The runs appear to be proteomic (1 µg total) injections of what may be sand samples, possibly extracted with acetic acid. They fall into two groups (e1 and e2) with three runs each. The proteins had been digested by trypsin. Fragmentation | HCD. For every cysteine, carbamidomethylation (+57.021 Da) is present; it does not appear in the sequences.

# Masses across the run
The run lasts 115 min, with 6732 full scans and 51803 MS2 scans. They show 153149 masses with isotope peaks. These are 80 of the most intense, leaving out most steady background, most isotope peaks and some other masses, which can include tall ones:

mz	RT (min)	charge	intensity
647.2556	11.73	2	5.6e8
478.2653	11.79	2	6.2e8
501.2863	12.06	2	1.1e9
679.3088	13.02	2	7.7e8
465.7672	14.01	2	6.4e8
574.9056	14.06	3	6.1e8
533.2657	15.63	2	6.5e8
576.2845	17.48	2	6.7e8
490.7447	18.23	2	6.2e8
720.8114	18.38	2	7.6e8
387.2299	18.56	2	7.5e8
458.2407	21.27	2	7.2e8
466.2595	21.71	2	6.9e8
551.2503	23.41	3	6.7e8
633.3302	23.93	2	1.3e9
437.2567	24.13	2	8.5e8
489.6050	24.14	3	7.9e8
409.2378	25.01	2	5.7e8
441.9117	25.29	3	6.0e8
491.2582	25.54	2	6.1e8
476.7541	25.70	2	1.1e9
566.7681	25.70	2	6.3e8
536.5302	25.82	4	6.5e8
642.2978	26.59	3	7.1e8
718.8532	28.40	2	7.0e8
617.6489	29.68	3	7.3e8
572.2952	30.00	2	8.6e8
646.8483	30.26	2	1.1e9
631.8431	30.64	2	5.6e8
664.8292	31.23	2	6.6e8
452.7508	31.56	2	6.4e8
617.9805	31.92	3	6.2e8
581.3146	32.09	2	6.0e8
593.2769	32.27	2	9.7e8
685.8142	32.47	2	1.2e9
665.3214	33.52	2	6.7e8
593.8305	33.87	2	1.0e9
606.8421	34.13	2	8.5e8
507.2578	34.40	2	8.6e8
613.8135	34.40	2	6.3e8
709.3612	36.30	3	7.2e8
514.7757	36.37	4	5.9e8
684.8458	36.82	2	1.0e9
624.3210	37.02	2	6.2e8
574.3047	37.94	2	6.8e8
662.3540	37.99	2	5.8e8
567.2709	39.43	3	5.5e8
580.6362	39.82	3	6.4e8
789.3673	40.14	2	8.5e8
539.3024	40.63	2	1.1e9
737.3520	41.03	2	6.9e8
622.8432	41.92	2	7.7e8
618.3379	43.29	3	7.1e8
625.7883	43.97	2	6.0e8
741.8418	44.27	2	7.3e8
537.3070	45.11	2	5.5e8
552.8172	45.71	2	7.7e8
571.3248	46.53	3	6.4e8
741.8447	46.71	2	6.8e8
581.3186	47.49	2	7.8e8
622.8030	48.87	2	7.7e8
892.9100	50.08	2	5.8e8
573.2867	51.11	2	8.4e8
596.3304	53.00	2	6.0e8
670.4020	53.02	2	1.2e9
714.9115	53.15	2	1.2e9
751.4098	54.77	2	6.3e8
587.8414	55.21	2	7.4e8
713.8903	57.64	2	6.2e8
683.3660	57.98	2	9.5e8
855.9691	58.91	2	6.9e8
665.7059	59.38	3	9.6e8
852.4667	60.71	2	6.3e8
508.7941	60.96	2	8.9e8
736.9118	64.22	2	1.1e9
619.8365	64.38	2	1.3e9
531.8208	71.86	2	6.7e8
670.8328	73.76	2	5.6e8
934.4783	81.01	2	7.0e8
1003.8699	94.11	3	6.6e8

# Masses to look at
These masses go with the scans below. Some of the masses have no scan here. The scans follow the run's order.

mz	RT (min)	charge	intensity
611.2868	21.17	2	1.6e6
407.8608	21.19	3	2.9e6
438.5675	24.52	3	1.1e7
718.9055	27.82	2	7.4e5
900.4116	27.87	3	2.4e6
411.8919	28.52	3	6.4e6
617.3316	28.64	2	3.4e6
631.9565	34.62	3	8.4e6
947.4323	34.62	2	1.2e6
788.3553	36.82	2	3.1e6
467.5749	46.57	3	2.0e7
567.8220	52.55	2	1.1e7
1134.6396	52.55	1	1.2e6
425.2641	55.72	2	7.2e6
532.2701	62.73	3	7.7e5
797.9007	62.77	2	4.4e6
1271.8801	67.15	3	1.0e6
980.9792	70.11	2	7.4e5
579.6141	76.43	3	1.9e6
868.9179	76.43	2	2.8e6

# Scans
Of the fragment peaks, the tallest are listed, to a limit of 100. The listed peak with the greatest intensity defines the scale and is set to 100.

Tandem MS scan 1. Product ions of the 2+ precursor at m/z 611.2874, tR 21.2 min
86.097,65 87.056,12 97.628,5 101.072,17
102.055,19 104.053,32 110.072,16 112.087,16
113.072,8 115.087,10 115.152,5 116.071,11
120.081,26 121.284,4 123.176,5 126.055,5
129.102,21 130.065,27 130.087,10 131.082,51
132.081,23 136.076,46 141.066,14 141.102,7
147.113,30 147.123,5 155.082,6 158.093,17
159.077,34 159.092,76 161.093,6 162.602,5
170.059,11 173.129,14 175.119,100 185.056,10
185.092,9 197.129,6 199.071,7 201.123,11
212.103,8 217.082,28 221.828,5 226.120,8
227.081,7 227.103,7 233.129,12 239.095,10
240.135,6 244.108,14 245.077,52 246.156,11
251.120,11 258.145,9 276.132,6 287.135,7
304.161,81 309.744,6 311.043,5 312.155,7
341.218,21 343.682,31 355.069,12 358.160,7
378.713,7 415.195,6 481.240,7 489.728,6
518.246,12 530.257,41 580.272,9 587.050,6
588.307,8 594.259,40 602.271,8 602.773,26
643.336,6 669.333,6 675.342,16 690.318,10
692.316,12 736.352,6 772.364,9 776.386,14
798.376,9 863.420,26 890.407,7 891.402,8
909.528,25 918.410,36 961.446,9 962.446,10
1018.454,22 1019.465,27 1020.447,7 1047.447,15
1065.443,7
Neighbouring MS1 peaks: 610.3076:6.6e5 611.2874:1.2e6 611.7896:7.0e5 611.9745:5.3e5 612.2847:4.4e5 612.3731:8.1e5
What each peak is:
175.119,y1 +R
246.156,y2 +A
588.307,y6
675.342,y7 +S
776.386,y8 +T
863.420,y9 +S
245.077,b2 +DE
358.160,b3 +L
158.093,y1-NH3
217.082,a2
602.271,precursor-NH3^2+
86.097,imm. L/I
102.055,imm. E
112.087,imm. R-NH3
602.773,precursor-NH3^2+ iso1
Putative IDs:
1. DELSTSAAAEAR selected as M+1	probable, 90%
Probable second peptide in the scan: WGYERPEER (2+, m/z 611.29): b2 244.108, y2 304.161, y4 530.257, b5 692.316, b7 918.410, b8 1047.447

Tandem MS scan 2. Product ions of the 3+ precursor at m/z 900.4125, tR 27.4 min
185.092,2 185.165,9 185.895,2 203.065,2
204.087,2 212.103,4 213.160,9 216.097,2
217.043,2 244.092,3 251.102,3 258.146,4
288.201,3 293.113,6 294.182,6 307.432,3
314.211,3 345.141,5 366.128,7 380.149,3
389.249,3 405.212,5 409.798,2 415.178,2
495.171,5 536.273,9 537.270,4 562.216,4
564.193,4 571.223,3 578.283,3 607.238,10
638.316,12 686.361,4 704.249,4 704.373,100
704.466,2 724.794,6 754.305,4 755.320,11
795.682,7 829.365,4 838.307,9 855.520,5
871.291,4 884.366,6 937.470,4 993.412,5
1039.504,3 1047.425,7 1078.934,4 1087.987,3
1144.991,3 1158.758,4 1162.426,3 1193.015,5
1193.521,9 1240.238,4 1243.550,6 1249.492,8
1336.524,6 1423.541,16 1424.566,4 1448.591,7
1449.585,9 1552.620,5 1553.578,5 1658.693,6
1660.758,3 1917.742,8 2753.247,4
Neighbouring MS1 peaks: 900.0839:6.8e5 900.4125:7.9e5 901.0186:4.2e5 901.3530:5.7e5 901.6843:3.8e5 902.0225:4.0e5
What each peak is:
578.283,y5
993.412,y9
1448.591,y14
724.794,y14^2+
1658.693,y16 +PL
1144.991,y21^2+
1193.521,y22^2+ +P
213.160,b2 +LV
314.211,b3 +T
258.146,y2-NH3
185.165,a2
1449.585,y14 iso1
Putative IDs:
1. LVTPN(deam)EEEKPLPGEGDDNGESSEQK	likely, 80%
2. LVTPNEEEKPLPGEGDDNGESSEQK selected as M+1	unlikely, 5%

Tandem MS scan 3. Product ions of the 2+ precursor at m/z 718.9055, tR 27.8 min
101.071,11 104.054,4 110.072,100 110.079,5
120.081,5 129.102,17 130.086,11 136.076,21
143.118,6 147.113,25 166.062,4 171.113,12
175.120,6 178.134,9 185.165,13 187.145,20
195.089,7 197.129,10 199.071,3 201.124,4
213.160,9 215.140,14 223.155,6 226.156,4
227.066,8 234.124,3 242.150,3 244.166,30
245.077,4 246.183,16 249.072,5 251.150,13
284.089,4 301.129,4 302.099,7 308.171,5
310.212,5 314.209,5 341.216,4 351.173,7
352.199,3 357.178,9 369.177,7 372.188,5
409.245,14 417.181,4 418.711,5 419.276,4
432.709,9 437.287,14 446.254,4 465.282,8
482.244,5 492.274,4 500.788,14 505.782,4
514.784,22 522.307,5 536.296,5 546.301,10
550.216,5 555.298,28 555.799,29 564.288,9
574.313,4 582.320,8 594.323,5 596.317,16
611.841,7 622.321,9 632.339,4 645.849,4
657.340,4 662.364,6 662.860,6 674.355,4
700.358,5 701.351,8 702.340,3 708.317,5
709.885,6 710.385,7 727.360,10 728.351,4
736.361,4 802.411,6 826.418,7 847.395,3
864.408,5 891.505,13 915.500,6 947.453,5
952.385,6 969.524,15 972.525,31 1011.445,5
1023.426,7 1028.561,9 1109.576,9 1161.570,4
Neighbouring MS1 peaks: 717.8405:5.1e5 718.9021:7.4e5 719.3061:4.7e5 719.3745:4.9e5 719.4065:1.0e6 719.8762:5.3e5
What each peak is:
147.113,y1 +K
246.183,y2 +V
409.245,y3 +Y
546.301,y4 +H
674.355,y5 +Q
802.411,y6 +Q
915.500,y7 +L
972.525,y8 +G
1109.576,y9 +H
555.298,y9^2+
611.841,y10^2+ +L
662.364,y11^2+ +T
215.140,b2 +LT
465.282,b4 +LH
522.307,b5 +G
891.505,b8 +LQQ
446.254,b8^2+
1028.561,b9 +H
514.784,b9^2+
596.317,b10^2+ +Y
645.849,b11^2+ +V
129.102,y1-H2O
130.086,y1-NH3
657.340,y5-NH3
197.129,b2-H2O
310.212,b3-H2O
505.782,b9-H2O^2+
187.145,a2
437.287,a4
709.885,precursor-H2O^2+
710.385,precursor-NH3^2+
143.118,int(GL-CO)
171.113,int(GL)
195.089,int(HG)
223.155,int(LH-CO)
242.150,int(LQ)
251.150,int(LH)
301.129,int(HY)
308.171,int(LHG)
352.199,int(TLH)
101.071,imm. Q
110.072,imm. H
136.076,imm. Y
555.799,y9^2+ iso1
662.860,y11^2+ iso1
Putative IDs:
1. LTLHGLQQHYVK	confident, 99%
Probable second peptide in the scan: EDGLADEGEYDPK (2+, m/z 719.31): y2 244.166, b2 245.077, b3 302.099, y6 708.317, y8 952.385, y9 1023.426

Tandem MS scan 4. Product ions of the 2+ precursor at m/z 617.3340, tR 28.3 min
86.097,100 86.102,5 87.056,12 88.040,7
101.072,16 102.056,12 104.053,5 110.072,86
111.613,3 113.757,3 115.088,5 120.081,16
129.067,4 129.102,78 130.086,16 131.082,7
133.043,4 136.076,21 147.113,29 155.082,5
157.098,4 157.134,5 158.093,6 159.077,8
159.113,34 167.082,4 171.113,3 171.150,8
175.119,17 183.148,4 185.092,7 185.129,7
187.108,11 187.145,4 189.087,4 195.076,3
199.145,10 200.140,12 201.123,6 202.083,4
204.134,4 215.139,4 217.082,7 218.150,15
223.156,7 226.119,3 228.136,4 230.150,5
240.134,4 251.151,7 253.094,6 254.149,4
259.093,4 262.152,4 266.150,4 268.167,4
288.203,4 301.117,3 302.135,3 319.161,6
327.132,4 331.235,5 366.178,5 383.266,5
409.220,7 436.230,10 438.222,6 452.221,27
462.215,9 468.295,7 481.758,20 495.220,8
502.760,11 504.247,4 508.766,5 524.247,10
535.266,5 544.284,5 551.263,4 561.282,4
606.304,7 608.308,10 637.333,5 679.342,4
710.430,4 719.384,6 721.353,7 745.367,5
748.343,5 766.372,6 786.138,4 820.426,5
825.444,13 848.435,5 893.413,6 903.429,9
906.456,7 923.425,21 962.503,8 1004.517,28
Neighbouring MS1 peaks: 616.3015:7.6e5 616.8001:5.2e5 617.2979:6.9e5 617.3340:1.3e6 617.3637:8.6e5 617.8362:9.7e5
What each peak is:
147.113,y1 +K
218.150,y2 +A
331.235,y3 +L
468.295,y4 +H
825.444,y7 +DIE
962.503,y8 +H
481.758,y8^2+
159.077,b2 +SA
409.220,b4 +LH
524.247,b5 +D
637.333,b6 +I
766.372,b7 +E
903.429,b8 +H
452.221,b8^2+
508.766,b9^2+ +L
544.284,b10^2+ +A
129.102,y1-H2O
130.086,y1-NH3
200.140,y2-H2O
201.123,y2-NH3
254.149,b3-H2O
131.082,a2
366.178,int(LHD)
495.220,int(HDIE)
86.097,imm. L/I
88.040,imm. D
102.056,imm. E
110.072,imm. H
Putative IDs:
1. SALHDIEHLAK	confident, 99%

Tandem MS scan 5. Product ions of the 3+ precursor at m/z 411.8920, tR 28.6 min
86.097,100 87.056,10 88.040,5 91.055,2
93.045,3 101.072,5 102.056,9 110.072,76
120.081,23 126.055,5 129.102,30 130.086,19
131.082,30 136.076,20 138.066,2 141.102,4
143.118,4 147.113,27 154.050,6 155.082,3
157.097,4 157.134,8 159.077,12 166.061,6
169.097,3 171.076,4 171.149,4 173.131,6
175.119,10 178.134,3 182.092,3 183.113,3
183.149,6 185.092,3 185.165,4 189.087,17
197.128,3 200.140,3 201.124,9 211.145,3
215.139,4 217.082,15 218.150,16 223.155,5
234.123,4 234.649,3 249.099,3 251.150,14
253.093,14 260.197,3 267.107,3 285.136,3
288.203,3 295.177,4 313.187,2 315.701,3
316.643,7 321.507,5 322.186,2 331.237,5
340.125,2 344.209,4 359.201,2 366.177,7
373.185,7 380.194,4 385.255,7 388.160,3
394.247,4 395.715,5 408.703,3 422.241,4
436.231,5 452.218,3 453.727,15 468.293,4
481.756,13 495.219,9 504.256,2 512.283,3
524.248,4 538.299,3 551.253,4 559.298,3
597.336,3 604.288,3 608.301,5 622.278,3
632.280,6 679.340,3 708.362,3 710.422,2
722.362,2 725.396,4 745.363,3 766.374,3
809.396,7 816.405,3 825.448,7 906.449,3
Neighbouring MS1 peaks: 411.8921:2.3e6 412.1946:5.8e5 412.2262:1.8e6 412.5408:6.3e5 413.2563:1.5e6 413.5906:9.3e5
Same neutral mass as scan 4, in a different charge state and at about the same time. Recurring here: scan 4's b7, b8^2+, y1, y2, y3, y4, y7 and y8^2+.
What each peak is:
147.113,y1 +K
218.150,y2 +A
331.237,y3 +L
468.293,y4 +H
234.649,y4^2+
597.336,y5 +E
710.422,y6 +I
825.448,y7 +D
481.756,y8^2+ +H
321.507,y8^3+
538.299,y9^2+ +L
359.201,y9^3+
159.077,b2 +SA
524.248,b5 +LHD
766.374,b7 +IE
452.218,b8^2+ +H
129.102,y1-H2O
130.086,y1-NH3
200.140,y2-H2O
201.124,y2-NH3
131.082,a2
223.155,int(LH-CO)
251.150,int(LH)
253.093,int(HD)
322.186,int(ALH)
366.177,int(LHD)
380.194,int(IEH)
495.219,int(HDIE)
86.097,imm. L/I
88.040,imm. D
102.056,imm. E
110.072,imm. H
Putative IDs:
1. SALHDIEHLAK	confident, 99%

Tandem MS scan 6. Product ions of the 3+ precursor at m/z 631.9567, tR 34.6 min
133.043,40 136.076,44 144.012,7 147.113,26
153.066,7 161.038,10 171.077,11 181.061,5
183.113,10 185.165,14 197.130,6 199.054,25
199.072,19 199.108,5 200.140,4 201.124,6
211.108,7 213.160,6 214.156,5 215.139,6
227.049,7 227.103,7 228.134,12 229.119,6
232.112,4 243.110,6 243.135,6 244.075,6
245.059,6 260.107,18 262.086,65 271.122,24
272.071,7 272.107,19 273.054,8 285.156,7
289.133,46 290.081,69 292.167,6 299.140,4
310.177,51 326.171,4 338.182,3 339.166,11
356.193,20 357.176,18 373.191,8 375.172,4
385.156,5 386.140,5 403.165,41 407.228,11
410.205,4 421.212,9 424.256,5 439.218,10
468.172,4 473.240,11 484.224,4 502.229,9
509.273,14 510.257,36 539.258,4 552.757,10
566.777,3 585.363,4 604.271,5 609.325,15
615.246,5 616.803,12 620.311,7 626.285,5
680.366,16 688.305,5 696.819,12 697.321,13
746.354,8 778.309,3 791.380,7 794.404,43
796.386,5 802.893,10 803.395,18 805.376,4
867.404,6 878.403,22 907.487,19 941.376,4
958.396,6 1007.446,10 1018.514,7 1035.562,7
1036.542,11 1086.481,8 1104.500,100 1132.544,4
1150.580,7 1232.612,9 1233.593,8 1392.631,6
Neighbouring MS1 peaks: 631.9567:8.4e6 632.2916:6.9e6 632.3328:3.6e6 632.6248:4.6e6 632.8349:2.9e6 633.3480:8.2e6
What each peak is:
147.113,y1 +K
310.177,y2 +Y
473.240,y3 +Y
620.311,y4 +F
791.380,y6 +GN
878.403,y7 +S
1007.446,y8 +E
1104.500,y9 +P
552.757,y9^2+
1232.612,y10 +K
616.803,y10^2+
1392.631,y11 +C
696.819,y11^2+
746.354,y12^2+ +V
802.893,y13^2+ +L
867.404,y14^2+ +E
290.081,b2 +CE
403.165,b3 +L
502.229,b4 +V
292.167,y2-H2O
1086.481,y9-H2O
688.305,y11-NH3^2+
272.071,b2-H2O
385.156,b3-H2O
484.224,b4-H2O
133.043,a1
262.086,a2
375.172,a3
626.285,precursor-NH3^3+
185.165,int(LV-CO)
199.108,int(PE-CO)
213.160,int(LV)
215.139,int(EL-CO)
227.103,int(PE)
232.112,int(VC-CO)
243.135,int(EL)
260.107,int(VC)
289.133,int(CK)
373.191,int(LVC)
136.076,imm. Y
697.321,y11^2+ iso1
803.395,y13^2+ iso1
Putative IDs:
1. CELVCKPESGNFYYK	confident, 99%
Probable second peptide in the scan: LNQINAVAEYK (2+, m/z 631.84): b2 228.134, b3 356.193, y3 439.218, y4 510.257, y5 609.325, y6 680.366, y7 794.404, y8 907.487

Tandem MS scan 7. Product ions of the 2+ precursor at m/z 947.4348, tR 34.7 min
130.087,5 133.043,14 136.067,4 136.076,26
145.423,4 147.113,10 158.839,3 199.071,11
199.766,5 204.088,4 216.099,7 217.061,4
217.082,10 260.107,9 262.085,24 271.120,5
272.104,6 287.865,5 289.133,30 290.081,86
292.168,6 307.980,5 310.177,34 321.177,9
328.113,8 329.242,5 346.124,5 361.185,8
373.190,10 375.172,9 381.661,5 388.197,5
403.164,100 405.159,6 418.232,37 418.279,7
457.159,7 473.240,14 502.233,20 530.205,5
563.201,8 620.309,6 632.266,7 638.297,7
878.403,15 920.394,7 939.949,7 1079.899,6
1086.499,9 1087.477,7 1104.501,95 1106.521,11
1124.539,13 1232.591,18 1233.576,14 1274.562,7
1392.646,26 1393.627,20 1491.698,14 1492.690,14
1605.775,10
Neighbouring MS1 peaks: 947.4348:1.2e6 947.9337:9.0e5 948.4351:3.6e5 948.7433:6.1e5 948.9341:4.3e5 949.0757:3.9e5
The same neutral mass as scan 6, at another charge and at about the same time. The peaks in common include that scan's b4, y1, y2, y3, y4, y7, y9 and y10.
What each peak is:
147.113,y1 +K
310.177,y2 +Y
473.240,y3 +Y
620.309,y4 +F
878.403,y7 +SGN
1104.501,y9 +PE
1232.591,y10 +K
1491.698,y12 +VC
290.081,b2 +CE
403.164,b3 +L
502.233,b4 +V
1274.562,b11
130.087,y1-NH3
292.168,y2-H2O
1086.499,y9-H2O
1087.477,y9-NH3
133.043,a1
262.085,a2
375.172,a3
199.071,int(ES-H2O)
217.082,int(ES)
260.107,int(VC)
289.133,int(CK)
373.190,int(LVC)
632.266,int(PESGNF)
136.076,imm. Y
1492.690,y12 iso1
Putative IDs:
1. CELVCKPESGNFYYK	confident, 99%

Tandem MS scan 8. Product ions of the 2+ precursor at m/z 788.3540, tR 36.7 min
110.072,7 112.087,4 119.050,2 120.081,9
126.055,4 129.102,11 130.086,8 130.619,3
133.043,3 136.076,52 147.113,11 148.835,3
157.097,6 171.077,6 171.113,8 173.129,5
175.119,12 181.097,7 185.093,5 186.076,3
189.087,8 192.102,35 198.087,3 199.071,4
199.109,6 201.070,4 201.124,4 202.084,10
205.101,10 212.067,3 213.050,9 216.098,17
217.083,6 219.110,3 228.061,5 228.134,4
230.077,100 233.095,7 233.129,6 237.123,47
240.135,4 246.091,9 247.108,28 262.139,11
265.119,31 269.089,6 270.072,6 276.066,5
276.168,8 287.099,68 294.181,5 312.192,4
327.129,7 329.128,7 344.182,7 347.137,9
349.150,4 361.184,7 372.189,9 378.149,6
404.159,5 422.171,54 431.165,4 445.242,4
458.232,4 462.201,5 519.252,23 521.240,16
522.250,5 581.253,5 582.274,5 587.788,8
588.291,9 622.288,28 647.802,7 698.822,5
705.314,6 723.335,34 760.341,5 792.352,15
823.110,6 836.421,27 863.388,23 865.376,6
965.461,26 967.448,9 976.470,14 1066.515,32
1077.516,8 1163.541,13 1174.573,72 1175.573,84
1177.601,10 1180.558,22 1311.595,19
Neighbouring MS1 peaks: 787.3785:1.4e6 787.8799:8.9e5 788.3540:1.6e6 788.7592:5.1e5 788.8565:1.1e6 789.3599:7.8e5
What each peak is:
147.113,y1 +K
262.139,y2 +D
422.171,y3 +C
521.240,y4 +V
622.288,y5 +T
723.335,y6 +T
836.421,y7 +L
965.461,y8 +E
1066.515,y9 +T
1180.558,y10 +N
1311.595,y11 +M
265.119,b2 +YT
129.102,y1-H2O
130.086,y1-NH3
404.159,y3-H2O
247.108,b2-H2O
378.149,b3-H2O
237.123,a2
329.128,int(TMN-H2O)
344.182,int(TEL)
347.137,int(TMN)
462.201,int(TTVC)
133.043,imm. C(cam)
136.076,imm. Y
Putative IDs:
1. YTMNTELTTVCDK	confident, 99%

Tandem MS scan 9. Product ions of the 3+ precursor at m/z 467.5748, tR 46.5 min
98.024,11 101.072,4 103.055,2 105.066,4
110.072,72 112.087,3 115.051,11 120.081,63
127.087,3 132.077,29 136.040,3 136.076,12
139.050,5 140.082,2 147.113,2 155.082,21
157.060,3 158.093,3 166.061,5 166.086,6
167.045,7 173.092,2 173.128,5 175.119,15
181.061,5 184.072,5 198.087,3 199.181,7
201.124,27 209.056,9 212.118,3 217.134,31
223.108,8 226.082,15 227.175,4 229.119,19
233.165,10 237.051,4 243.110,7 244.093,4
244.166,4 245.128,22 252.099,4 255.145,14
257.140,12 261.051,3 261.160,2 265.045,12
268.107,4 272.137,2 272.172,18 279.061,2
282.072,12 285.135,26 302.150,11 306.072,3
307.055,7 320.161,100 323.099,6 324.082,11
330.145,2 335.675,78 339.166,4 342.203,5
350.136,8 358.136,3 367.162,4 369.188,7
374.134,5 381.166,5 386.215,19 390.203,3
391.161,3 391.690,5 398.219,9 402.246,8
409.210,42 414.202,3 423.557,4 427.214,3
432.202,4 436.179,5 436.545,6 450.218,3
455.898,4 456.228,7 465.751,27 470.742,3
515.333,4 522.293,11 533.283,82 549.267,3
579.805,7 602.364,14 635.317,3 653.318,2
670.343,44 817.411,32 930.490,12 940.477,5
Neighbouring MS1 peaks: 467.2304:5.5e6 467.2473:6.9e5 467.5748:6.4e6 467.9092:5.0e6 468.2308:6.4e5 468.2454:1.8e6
What each peak is:
175.119,y1 +R
272.172,y2 +P
386.215,y3 +N
533.283,y4 +F
670.343,y5 +H
335.675,y5^2+
817.411,y6 +F
409.210,y6^2+
930.490,y7 +L
465.751,y7^2+
522.293,y8^2+ +I
579.805,y9^2+ +D
243.110,b2 +NQ
358.136,b3 +D
158.093,y1-NH3
255.145,y2-NH3
369.188,y3-NH3
653.318,y5-NH3
635.317,y10-NH3^2+
226.082,b2-NH3
330.145,a3
199.181,int(IL-CO)
201.124,int(DI-CO)
227.175,int(IL)
229.119,int(DI)
233.165,int(LF-CO)
244.093,int(QD)
257.140,int(FH-CO)
261.160,int(LF)
285.135,int(FH)
342.203,int(DIL)
398.219,int(LFH)
432.202,int(FHF)
101.072,imm. Q
110.072,imm. H
112.087,imm. R-NH3
120.081,imm. F
Putative IDs:
1. NQDILFHFNPR	confident, 99%

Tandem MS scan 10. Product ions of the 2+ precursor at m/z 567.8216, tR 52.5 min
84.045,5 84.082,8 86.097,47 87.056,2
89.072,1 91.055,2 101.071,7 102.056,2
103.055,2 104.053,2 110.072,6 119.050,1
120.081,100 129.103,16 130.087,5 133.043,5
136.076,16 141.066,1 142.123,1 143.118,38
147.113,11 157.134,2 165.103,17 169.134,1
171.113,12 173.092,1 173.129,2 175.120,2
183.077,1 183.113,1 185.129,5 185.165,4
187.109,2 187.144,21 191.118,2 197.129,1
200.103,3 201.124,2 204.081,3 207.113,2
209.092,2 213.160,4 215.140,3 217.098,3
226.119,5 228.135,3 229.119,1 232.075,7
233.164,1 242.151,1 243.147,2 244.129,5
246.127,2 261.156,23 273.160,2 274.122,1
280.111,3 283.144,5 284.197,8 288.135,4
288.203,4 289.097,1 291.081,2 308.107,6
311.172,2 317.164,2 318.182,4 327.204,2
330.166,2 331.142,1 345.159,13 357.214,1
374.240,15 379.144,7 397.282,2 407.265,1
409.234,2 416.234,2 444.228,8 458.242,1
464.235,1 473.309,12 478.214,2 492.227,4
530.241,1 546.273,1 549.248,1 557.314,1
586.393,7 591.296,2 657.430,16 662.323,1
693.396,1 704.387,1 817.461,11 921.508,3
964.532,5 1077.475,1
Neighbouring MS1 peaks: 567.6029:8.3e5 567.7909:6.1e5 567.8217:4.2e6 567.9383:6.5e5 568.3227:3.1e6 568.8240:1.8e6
What each peak is:
147.113,y1 +K
261.156,y2 +N
374.240,y3 +I
473.309,y4 +V
586.393,y5 +I
657.430,y6 +A
817.461,y7 +C
409.234,y7^2+
964.532,y8 +F
171.113,b2 +GL
318.182,b3 +F
478.214,b4 +C
549.248,b5 +A
129.103,y1-H2O
130.087,y1-NH3
243.147,y2-H2O
244.129,y2-NH3
357.214,y3-NH3
143.118,a2
157.134,int(AI-CO)
185.129,int(AI)
185.165,int(IV-CO)
204.081,int(CA-CO)
213.160,int(IV)
228.135,int(IN)
232.075,int(CA)
280.111,int(FC-CO)
284.197,int(AIV)
308.107,int(FC)
327.204,int(VIN)
345.159,int(CAI)
379.144,int(FCA)
397.282,int(AIVI)
444.228,int(CAIV)
492.227,int(LFCA)
84.082,imm. K-NH3
86.097,imm. L/I
87.056,imm. N
120.081,imm. F
133.043,imm. C(cam)
Putative IDs:
1. GLFCAIVINK	confident, 99%

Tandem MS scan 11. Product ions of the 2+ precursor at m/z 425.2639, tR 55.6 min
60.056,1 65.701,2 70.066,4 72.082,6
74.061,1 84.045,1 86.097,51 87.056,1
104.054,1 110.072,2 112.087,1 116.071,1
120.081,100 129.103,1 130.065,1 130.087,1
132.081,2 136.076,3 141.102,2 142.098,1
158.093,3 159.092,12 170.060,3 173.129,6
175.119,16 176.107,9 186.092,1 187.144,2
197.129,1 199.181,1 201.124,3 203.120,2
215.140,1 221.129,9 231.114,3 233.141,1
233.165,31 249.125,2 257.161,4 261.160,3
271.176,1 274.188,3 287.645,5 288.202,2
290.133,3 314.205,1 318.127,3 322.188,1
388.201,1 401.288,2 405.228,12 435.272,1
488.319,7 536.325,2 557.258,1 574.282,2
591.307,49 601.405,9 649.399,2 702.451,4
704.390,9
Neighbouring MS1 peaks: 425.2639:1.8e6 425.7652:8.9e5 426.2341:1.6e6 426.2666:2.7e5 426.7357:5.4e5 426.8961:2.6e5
What each peak is:
175.119,y1 +R
322.188,y2 +F
435.272,y3 +L
536.325,y4 +T
649.399,y5 +I
201.124,b2 +SL
314.205,b3 +I
158.093,y1-NH3
173.129,a2
187.144,int(IT-CO)
197.129,int(IT-H2O)
215.140,int(IT)
233.165,int(LF-CO)
261.160,int(LF)
74.061,imm. T
86.097,imm. L/I
112.087,imm. R-NH3
120.081,imm. F
Putative IDs:
1. SLITLFR	likely, 65%
2. TFLSILR	unlikely, 15%

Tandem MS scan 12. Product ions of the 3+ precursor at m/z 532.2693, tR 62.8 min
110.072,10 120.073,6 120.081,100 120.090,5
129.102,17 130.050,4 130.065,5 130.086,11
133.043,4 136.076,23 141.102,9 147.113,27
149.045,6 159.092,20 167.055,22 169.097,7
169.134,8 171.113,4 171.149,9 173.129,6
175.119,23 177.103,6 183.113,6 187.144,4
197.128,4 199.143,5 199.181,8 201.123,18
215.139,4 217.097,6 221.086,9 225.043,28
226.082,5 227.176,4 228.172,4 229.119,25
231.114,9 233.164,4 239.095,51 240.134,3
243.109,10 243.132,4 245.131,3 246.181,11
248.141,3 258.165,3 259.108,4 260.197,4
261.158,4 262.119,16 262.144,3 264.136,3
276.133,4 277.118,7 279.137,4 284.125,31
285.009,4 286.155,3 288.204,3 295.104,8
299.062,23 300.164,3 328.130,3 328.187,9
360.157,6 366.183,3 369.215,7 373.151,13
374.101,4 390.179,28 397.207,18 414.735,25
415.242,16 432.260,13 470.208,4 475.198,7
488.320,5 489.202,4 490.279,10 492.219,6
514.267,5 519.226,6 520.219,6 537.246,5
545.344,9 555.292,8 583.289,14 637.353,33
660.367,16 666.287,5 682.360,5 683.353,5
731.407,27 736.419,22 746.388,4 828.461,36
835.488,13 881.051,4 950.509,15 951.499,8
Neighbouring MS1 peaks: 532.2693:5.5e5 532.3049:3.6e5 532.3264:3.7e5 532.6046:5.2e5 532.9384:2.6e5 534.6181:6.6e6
What each peak is:
147.113,y1 +K
246.181,y2 +V
432.260,y3 +W
545.344,y4 +L
660.367,y5 +D
731.407,y6 +A
828.461,y7 +P
414.735,y7^2+
262.119,b2 +FN
390.179,b3 +Q
537.246,b4 +F
666.287,b5 +E
129.102,y1-H2O
130.086,y1-NH3
228.172,y2-H2O
373.151,b3-NH3
520.219,b4-NH3
284.125,int(PAD)
397.207,int(PADL)
514.267,int(DLWV)
583.289,int(PADLW)
682.360,int(PADLWV)
120.081,imm. F
159.092,imm. W
Putative IDs:
1. FNQFETPADLWVK	confident, 99%
Probable second peptide in the scan: IDVVFAMIR (2+, m/z 532.30): y1 175.119, b2 229.119, y2 288.204, b3 328.187, y4 490.279, y5 637.353, y6 736.419, y7 835.488, y8 950.509

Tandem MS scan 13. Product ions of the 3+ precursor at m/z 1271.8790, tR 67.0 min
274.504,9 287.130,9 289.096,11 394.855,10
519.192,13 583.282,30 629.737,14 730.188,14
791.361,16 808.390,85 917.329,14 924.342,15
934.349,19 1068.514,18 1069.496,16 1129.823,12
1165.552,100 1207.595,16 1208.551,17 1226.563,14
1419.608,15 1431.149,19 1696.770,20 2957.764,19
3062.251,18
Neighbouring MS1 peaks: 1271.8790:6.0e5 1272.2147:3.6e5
What each peak is:
808.390,y7
1068.514,y9 +PY
1165.552,y10 +P
583.282,y10^2+
519.192,b5
791.361,y7-NH3
934.349,b9-H2O
289.096,int(CQ)
Putative IDs:
1. SGVCDCSSVPQFTGQFCQLAQCEPPYPTSFNDK selected as M+2	unlikely, 25%
2. SGVCDCSSVPQFTGQFCQ(deam)LAQCEPPYPTSFNDK selected as M+1	unlikely, 10%
3. SGVCDCSSVPQ(deam)FTGQFCQLAQCEPPYPTSFNDK selected as M+1	unlikely, 10%
4. SGVCDCSSVPQFTGQ(deam)FCQLAQCEPPYPTSFNDK selected as M+1	unlikely, 10%

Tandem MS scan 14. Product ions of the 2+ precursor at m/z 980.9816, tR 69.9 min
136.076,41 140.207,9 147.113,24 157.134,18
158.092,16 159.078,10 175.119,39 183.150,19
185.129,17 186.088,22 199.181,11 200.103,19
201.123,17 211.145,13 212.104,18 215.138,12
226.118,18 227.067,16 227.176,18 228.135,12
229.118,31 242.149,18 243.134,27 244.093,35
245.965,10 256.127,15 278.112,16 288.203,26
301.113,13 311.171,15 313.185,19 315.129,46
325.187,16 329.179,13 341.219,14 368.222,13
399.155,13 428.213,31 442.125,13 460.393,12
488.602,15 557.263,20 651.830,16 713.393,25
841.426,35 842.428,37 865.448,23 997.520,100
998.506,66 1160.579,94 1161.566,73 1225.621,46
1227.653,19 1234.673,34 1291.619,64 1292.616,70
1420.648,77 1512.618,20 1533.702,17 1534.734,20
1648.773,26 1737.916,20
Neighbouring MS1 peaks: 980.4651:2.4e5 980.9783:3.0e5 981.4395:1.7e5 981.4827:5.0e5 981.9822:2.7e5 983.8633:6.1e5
What each peak is:
175.119,y1 +R
288.203,y2 +I
841.426,y6
997.520,y8 +GV
1160.579,y9 +Y
1291.619,y10 +M
1420.648,y11 +E
1648.773,y13 +DL
185.129,b2 +IA
313.185,b3 +Q
428.213,b4 +D
158.092,y1-NH3
157.134,a2
315.129,int(AQD)
136.076,imm. Y
842.428,y6 iso1
1292.616,y10 iso1
Putative IDs:
1. IAQDLEMYGVNYFEIR	confident, 99%

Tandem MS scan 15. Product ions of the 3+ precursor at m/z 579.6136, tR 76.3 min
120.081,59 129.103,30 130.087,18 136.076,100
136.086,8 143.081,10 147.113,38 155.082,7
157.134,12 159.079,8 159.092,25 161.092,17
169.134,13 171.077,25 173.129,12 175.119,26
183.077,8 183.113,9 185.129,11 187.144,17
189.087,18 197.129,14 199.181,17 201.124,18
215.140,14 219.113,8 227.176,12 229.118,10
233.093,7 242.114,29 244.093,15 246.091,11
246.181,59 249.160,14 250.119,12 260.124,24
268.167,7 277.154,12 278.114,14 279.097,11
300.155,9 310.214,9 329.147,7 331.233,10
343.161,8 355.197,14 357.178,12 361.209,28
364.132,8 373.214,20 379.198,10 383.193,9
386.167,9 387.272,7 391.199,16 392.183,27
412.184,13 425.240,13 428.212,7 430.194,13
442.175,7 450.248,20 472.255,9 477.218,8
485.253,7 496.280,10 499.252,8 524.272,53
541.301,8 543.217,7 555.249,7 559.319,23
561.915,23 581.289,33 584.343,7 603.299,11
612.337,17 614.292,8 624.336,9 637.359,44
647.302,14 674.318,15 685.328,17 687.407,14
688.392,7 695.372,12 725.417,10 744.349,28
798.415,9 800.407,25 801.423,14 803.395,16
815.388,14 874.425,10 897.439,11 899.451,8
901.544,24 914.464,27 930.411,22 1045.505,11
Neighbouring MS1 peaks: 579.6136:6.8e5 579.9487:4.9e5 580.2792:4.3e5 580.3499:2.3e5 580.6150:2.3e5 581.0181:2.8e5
What each peak is:
147.113,y1 +K
246.181,y2 +V
361.209,y3 +D
524.272,y4 +Y
637.359,y5 +L
914.464,y7 +NY
1045.505,y8 +M
189.087,b2 +TS
260.124,b3 +A
129.103,y1-H2O
130.087,y1-NH3
897.439,y7-NH3
171.077,b2-H2O
242.114,b3-H2O
355.197,b4-H2O
674.318,b7-H2O
161.092,a2
391.199,int(NYL)
392.183,int(LYD)
555.249,int(YLYD)
136.076,imm. Y
Putative IDs:
1. TSAITSMMNYLYDVK	confident, 99%

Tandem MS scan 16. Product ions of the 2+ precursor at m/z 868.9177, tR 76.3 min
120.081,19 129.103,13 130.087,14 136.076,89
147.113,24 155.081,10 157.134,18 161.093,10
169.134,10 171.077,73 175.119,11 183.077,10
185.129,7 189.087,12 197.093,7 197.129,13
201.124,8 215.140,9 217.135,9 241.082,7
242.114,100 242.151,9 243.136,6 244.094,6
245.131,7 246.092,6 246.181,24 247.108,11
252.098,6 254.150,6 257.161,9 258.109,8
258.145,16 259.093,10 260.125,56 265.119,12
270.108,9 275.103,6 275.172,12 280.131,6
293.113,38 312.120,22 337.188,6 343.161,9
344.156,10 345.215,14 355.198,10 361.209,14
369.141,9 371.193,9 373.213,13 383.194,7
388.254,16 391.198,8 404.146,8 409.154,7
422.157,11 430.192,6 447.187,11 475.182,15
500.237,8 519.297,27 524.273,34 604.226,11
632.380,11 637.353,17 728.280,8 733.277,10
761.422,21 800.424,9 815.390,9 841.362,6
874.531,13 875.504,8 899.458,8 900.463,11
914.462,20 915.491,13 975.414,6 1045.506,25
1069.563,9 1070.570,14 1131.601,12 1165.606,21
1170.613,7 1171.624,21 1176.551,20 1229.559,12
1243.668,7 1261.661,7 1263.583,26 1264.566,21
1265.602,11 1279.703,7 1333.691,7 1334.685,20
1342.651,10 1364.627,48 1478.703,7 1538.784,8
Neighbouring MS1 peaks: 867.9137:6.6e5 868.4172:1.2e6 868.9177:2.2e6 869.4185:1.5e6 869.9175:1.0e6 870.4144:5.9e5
The same neutral mass as scan 15, at another charge and at about the same time. Shared peaks include scan 15's b3, y1, y2, y3, y4, y5, y7 and y8.
What each peak is:
147.113,y1 +K
246.181,y2 +V
361.209,y3 +D
524.273,y4 +Y
637.353,y5 +L
800.424,y6 +Y
914.462,y7 +N
1045.506,y8 +M
1176.551,y9 +M
1263.583,y10 +S
1364.627,y11 +T
189.087,b2 +TS
260.125,b3 +A
373.213,b4 +I
129.103,y1-H2O
130.087,y1-NH3
171.077,b2-H2O
242.114,b3-H2O
355.198,b4-H2O
161.093,a2
345.215,a4
157.134,int(AI-CO)
185.129,int(AI)
197.129,int(IT-H2O)
215.140,int(IT)
246.092,int(MN)
391.198,int(NYL)
409.154,int(MNY)
136.076,imm. Y
Putative IDs:
1. TSAITSMMNYLYDVK	confident, 99%

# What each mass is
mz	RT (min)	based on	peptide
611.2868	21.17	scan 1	DELSTSAAAEAR selected as M+1
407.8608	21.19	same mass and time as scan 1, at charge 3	DELSTSAAAEAR selected as M+1
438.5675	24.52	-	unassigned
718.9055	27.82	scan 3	LTLHGLQQHYVK
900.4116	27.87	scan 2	LVTPN(deam)EEEKPLPGEGDDNGESSEQK (uncertain)
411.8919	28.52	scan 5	SALHDIEHLAK
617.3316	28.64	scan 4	SALHDIEHLAK
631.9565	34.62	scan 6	CELVCKPESGNFYYK
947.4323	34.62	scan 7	CELVCKPESGNFYYK
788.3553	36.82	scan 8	YTMNTELTTVCDK
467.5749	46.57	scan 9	NQDILFHFNPR
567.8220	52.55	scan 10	GLFCAIVINK
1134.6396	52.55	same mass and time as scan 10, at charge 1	GLFCAIVINK
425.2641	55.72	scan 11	SLITLFR (uncertain)
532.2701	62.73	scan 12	FNQFETPADLWVK
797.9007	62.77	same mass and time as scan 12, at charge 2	FNQFETPADLWVK
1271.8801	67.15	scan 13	SGVCDCSSVPQFTGQFCQLAQCEPPYPTSFNDK selected as M+2 (only a guess)
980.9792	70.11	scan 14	IAQDLEMYGVNYFEIR
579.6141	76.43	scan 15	TSAITSMMNYLYDVK
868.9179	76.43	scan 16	TSAITSMMNYLYDVK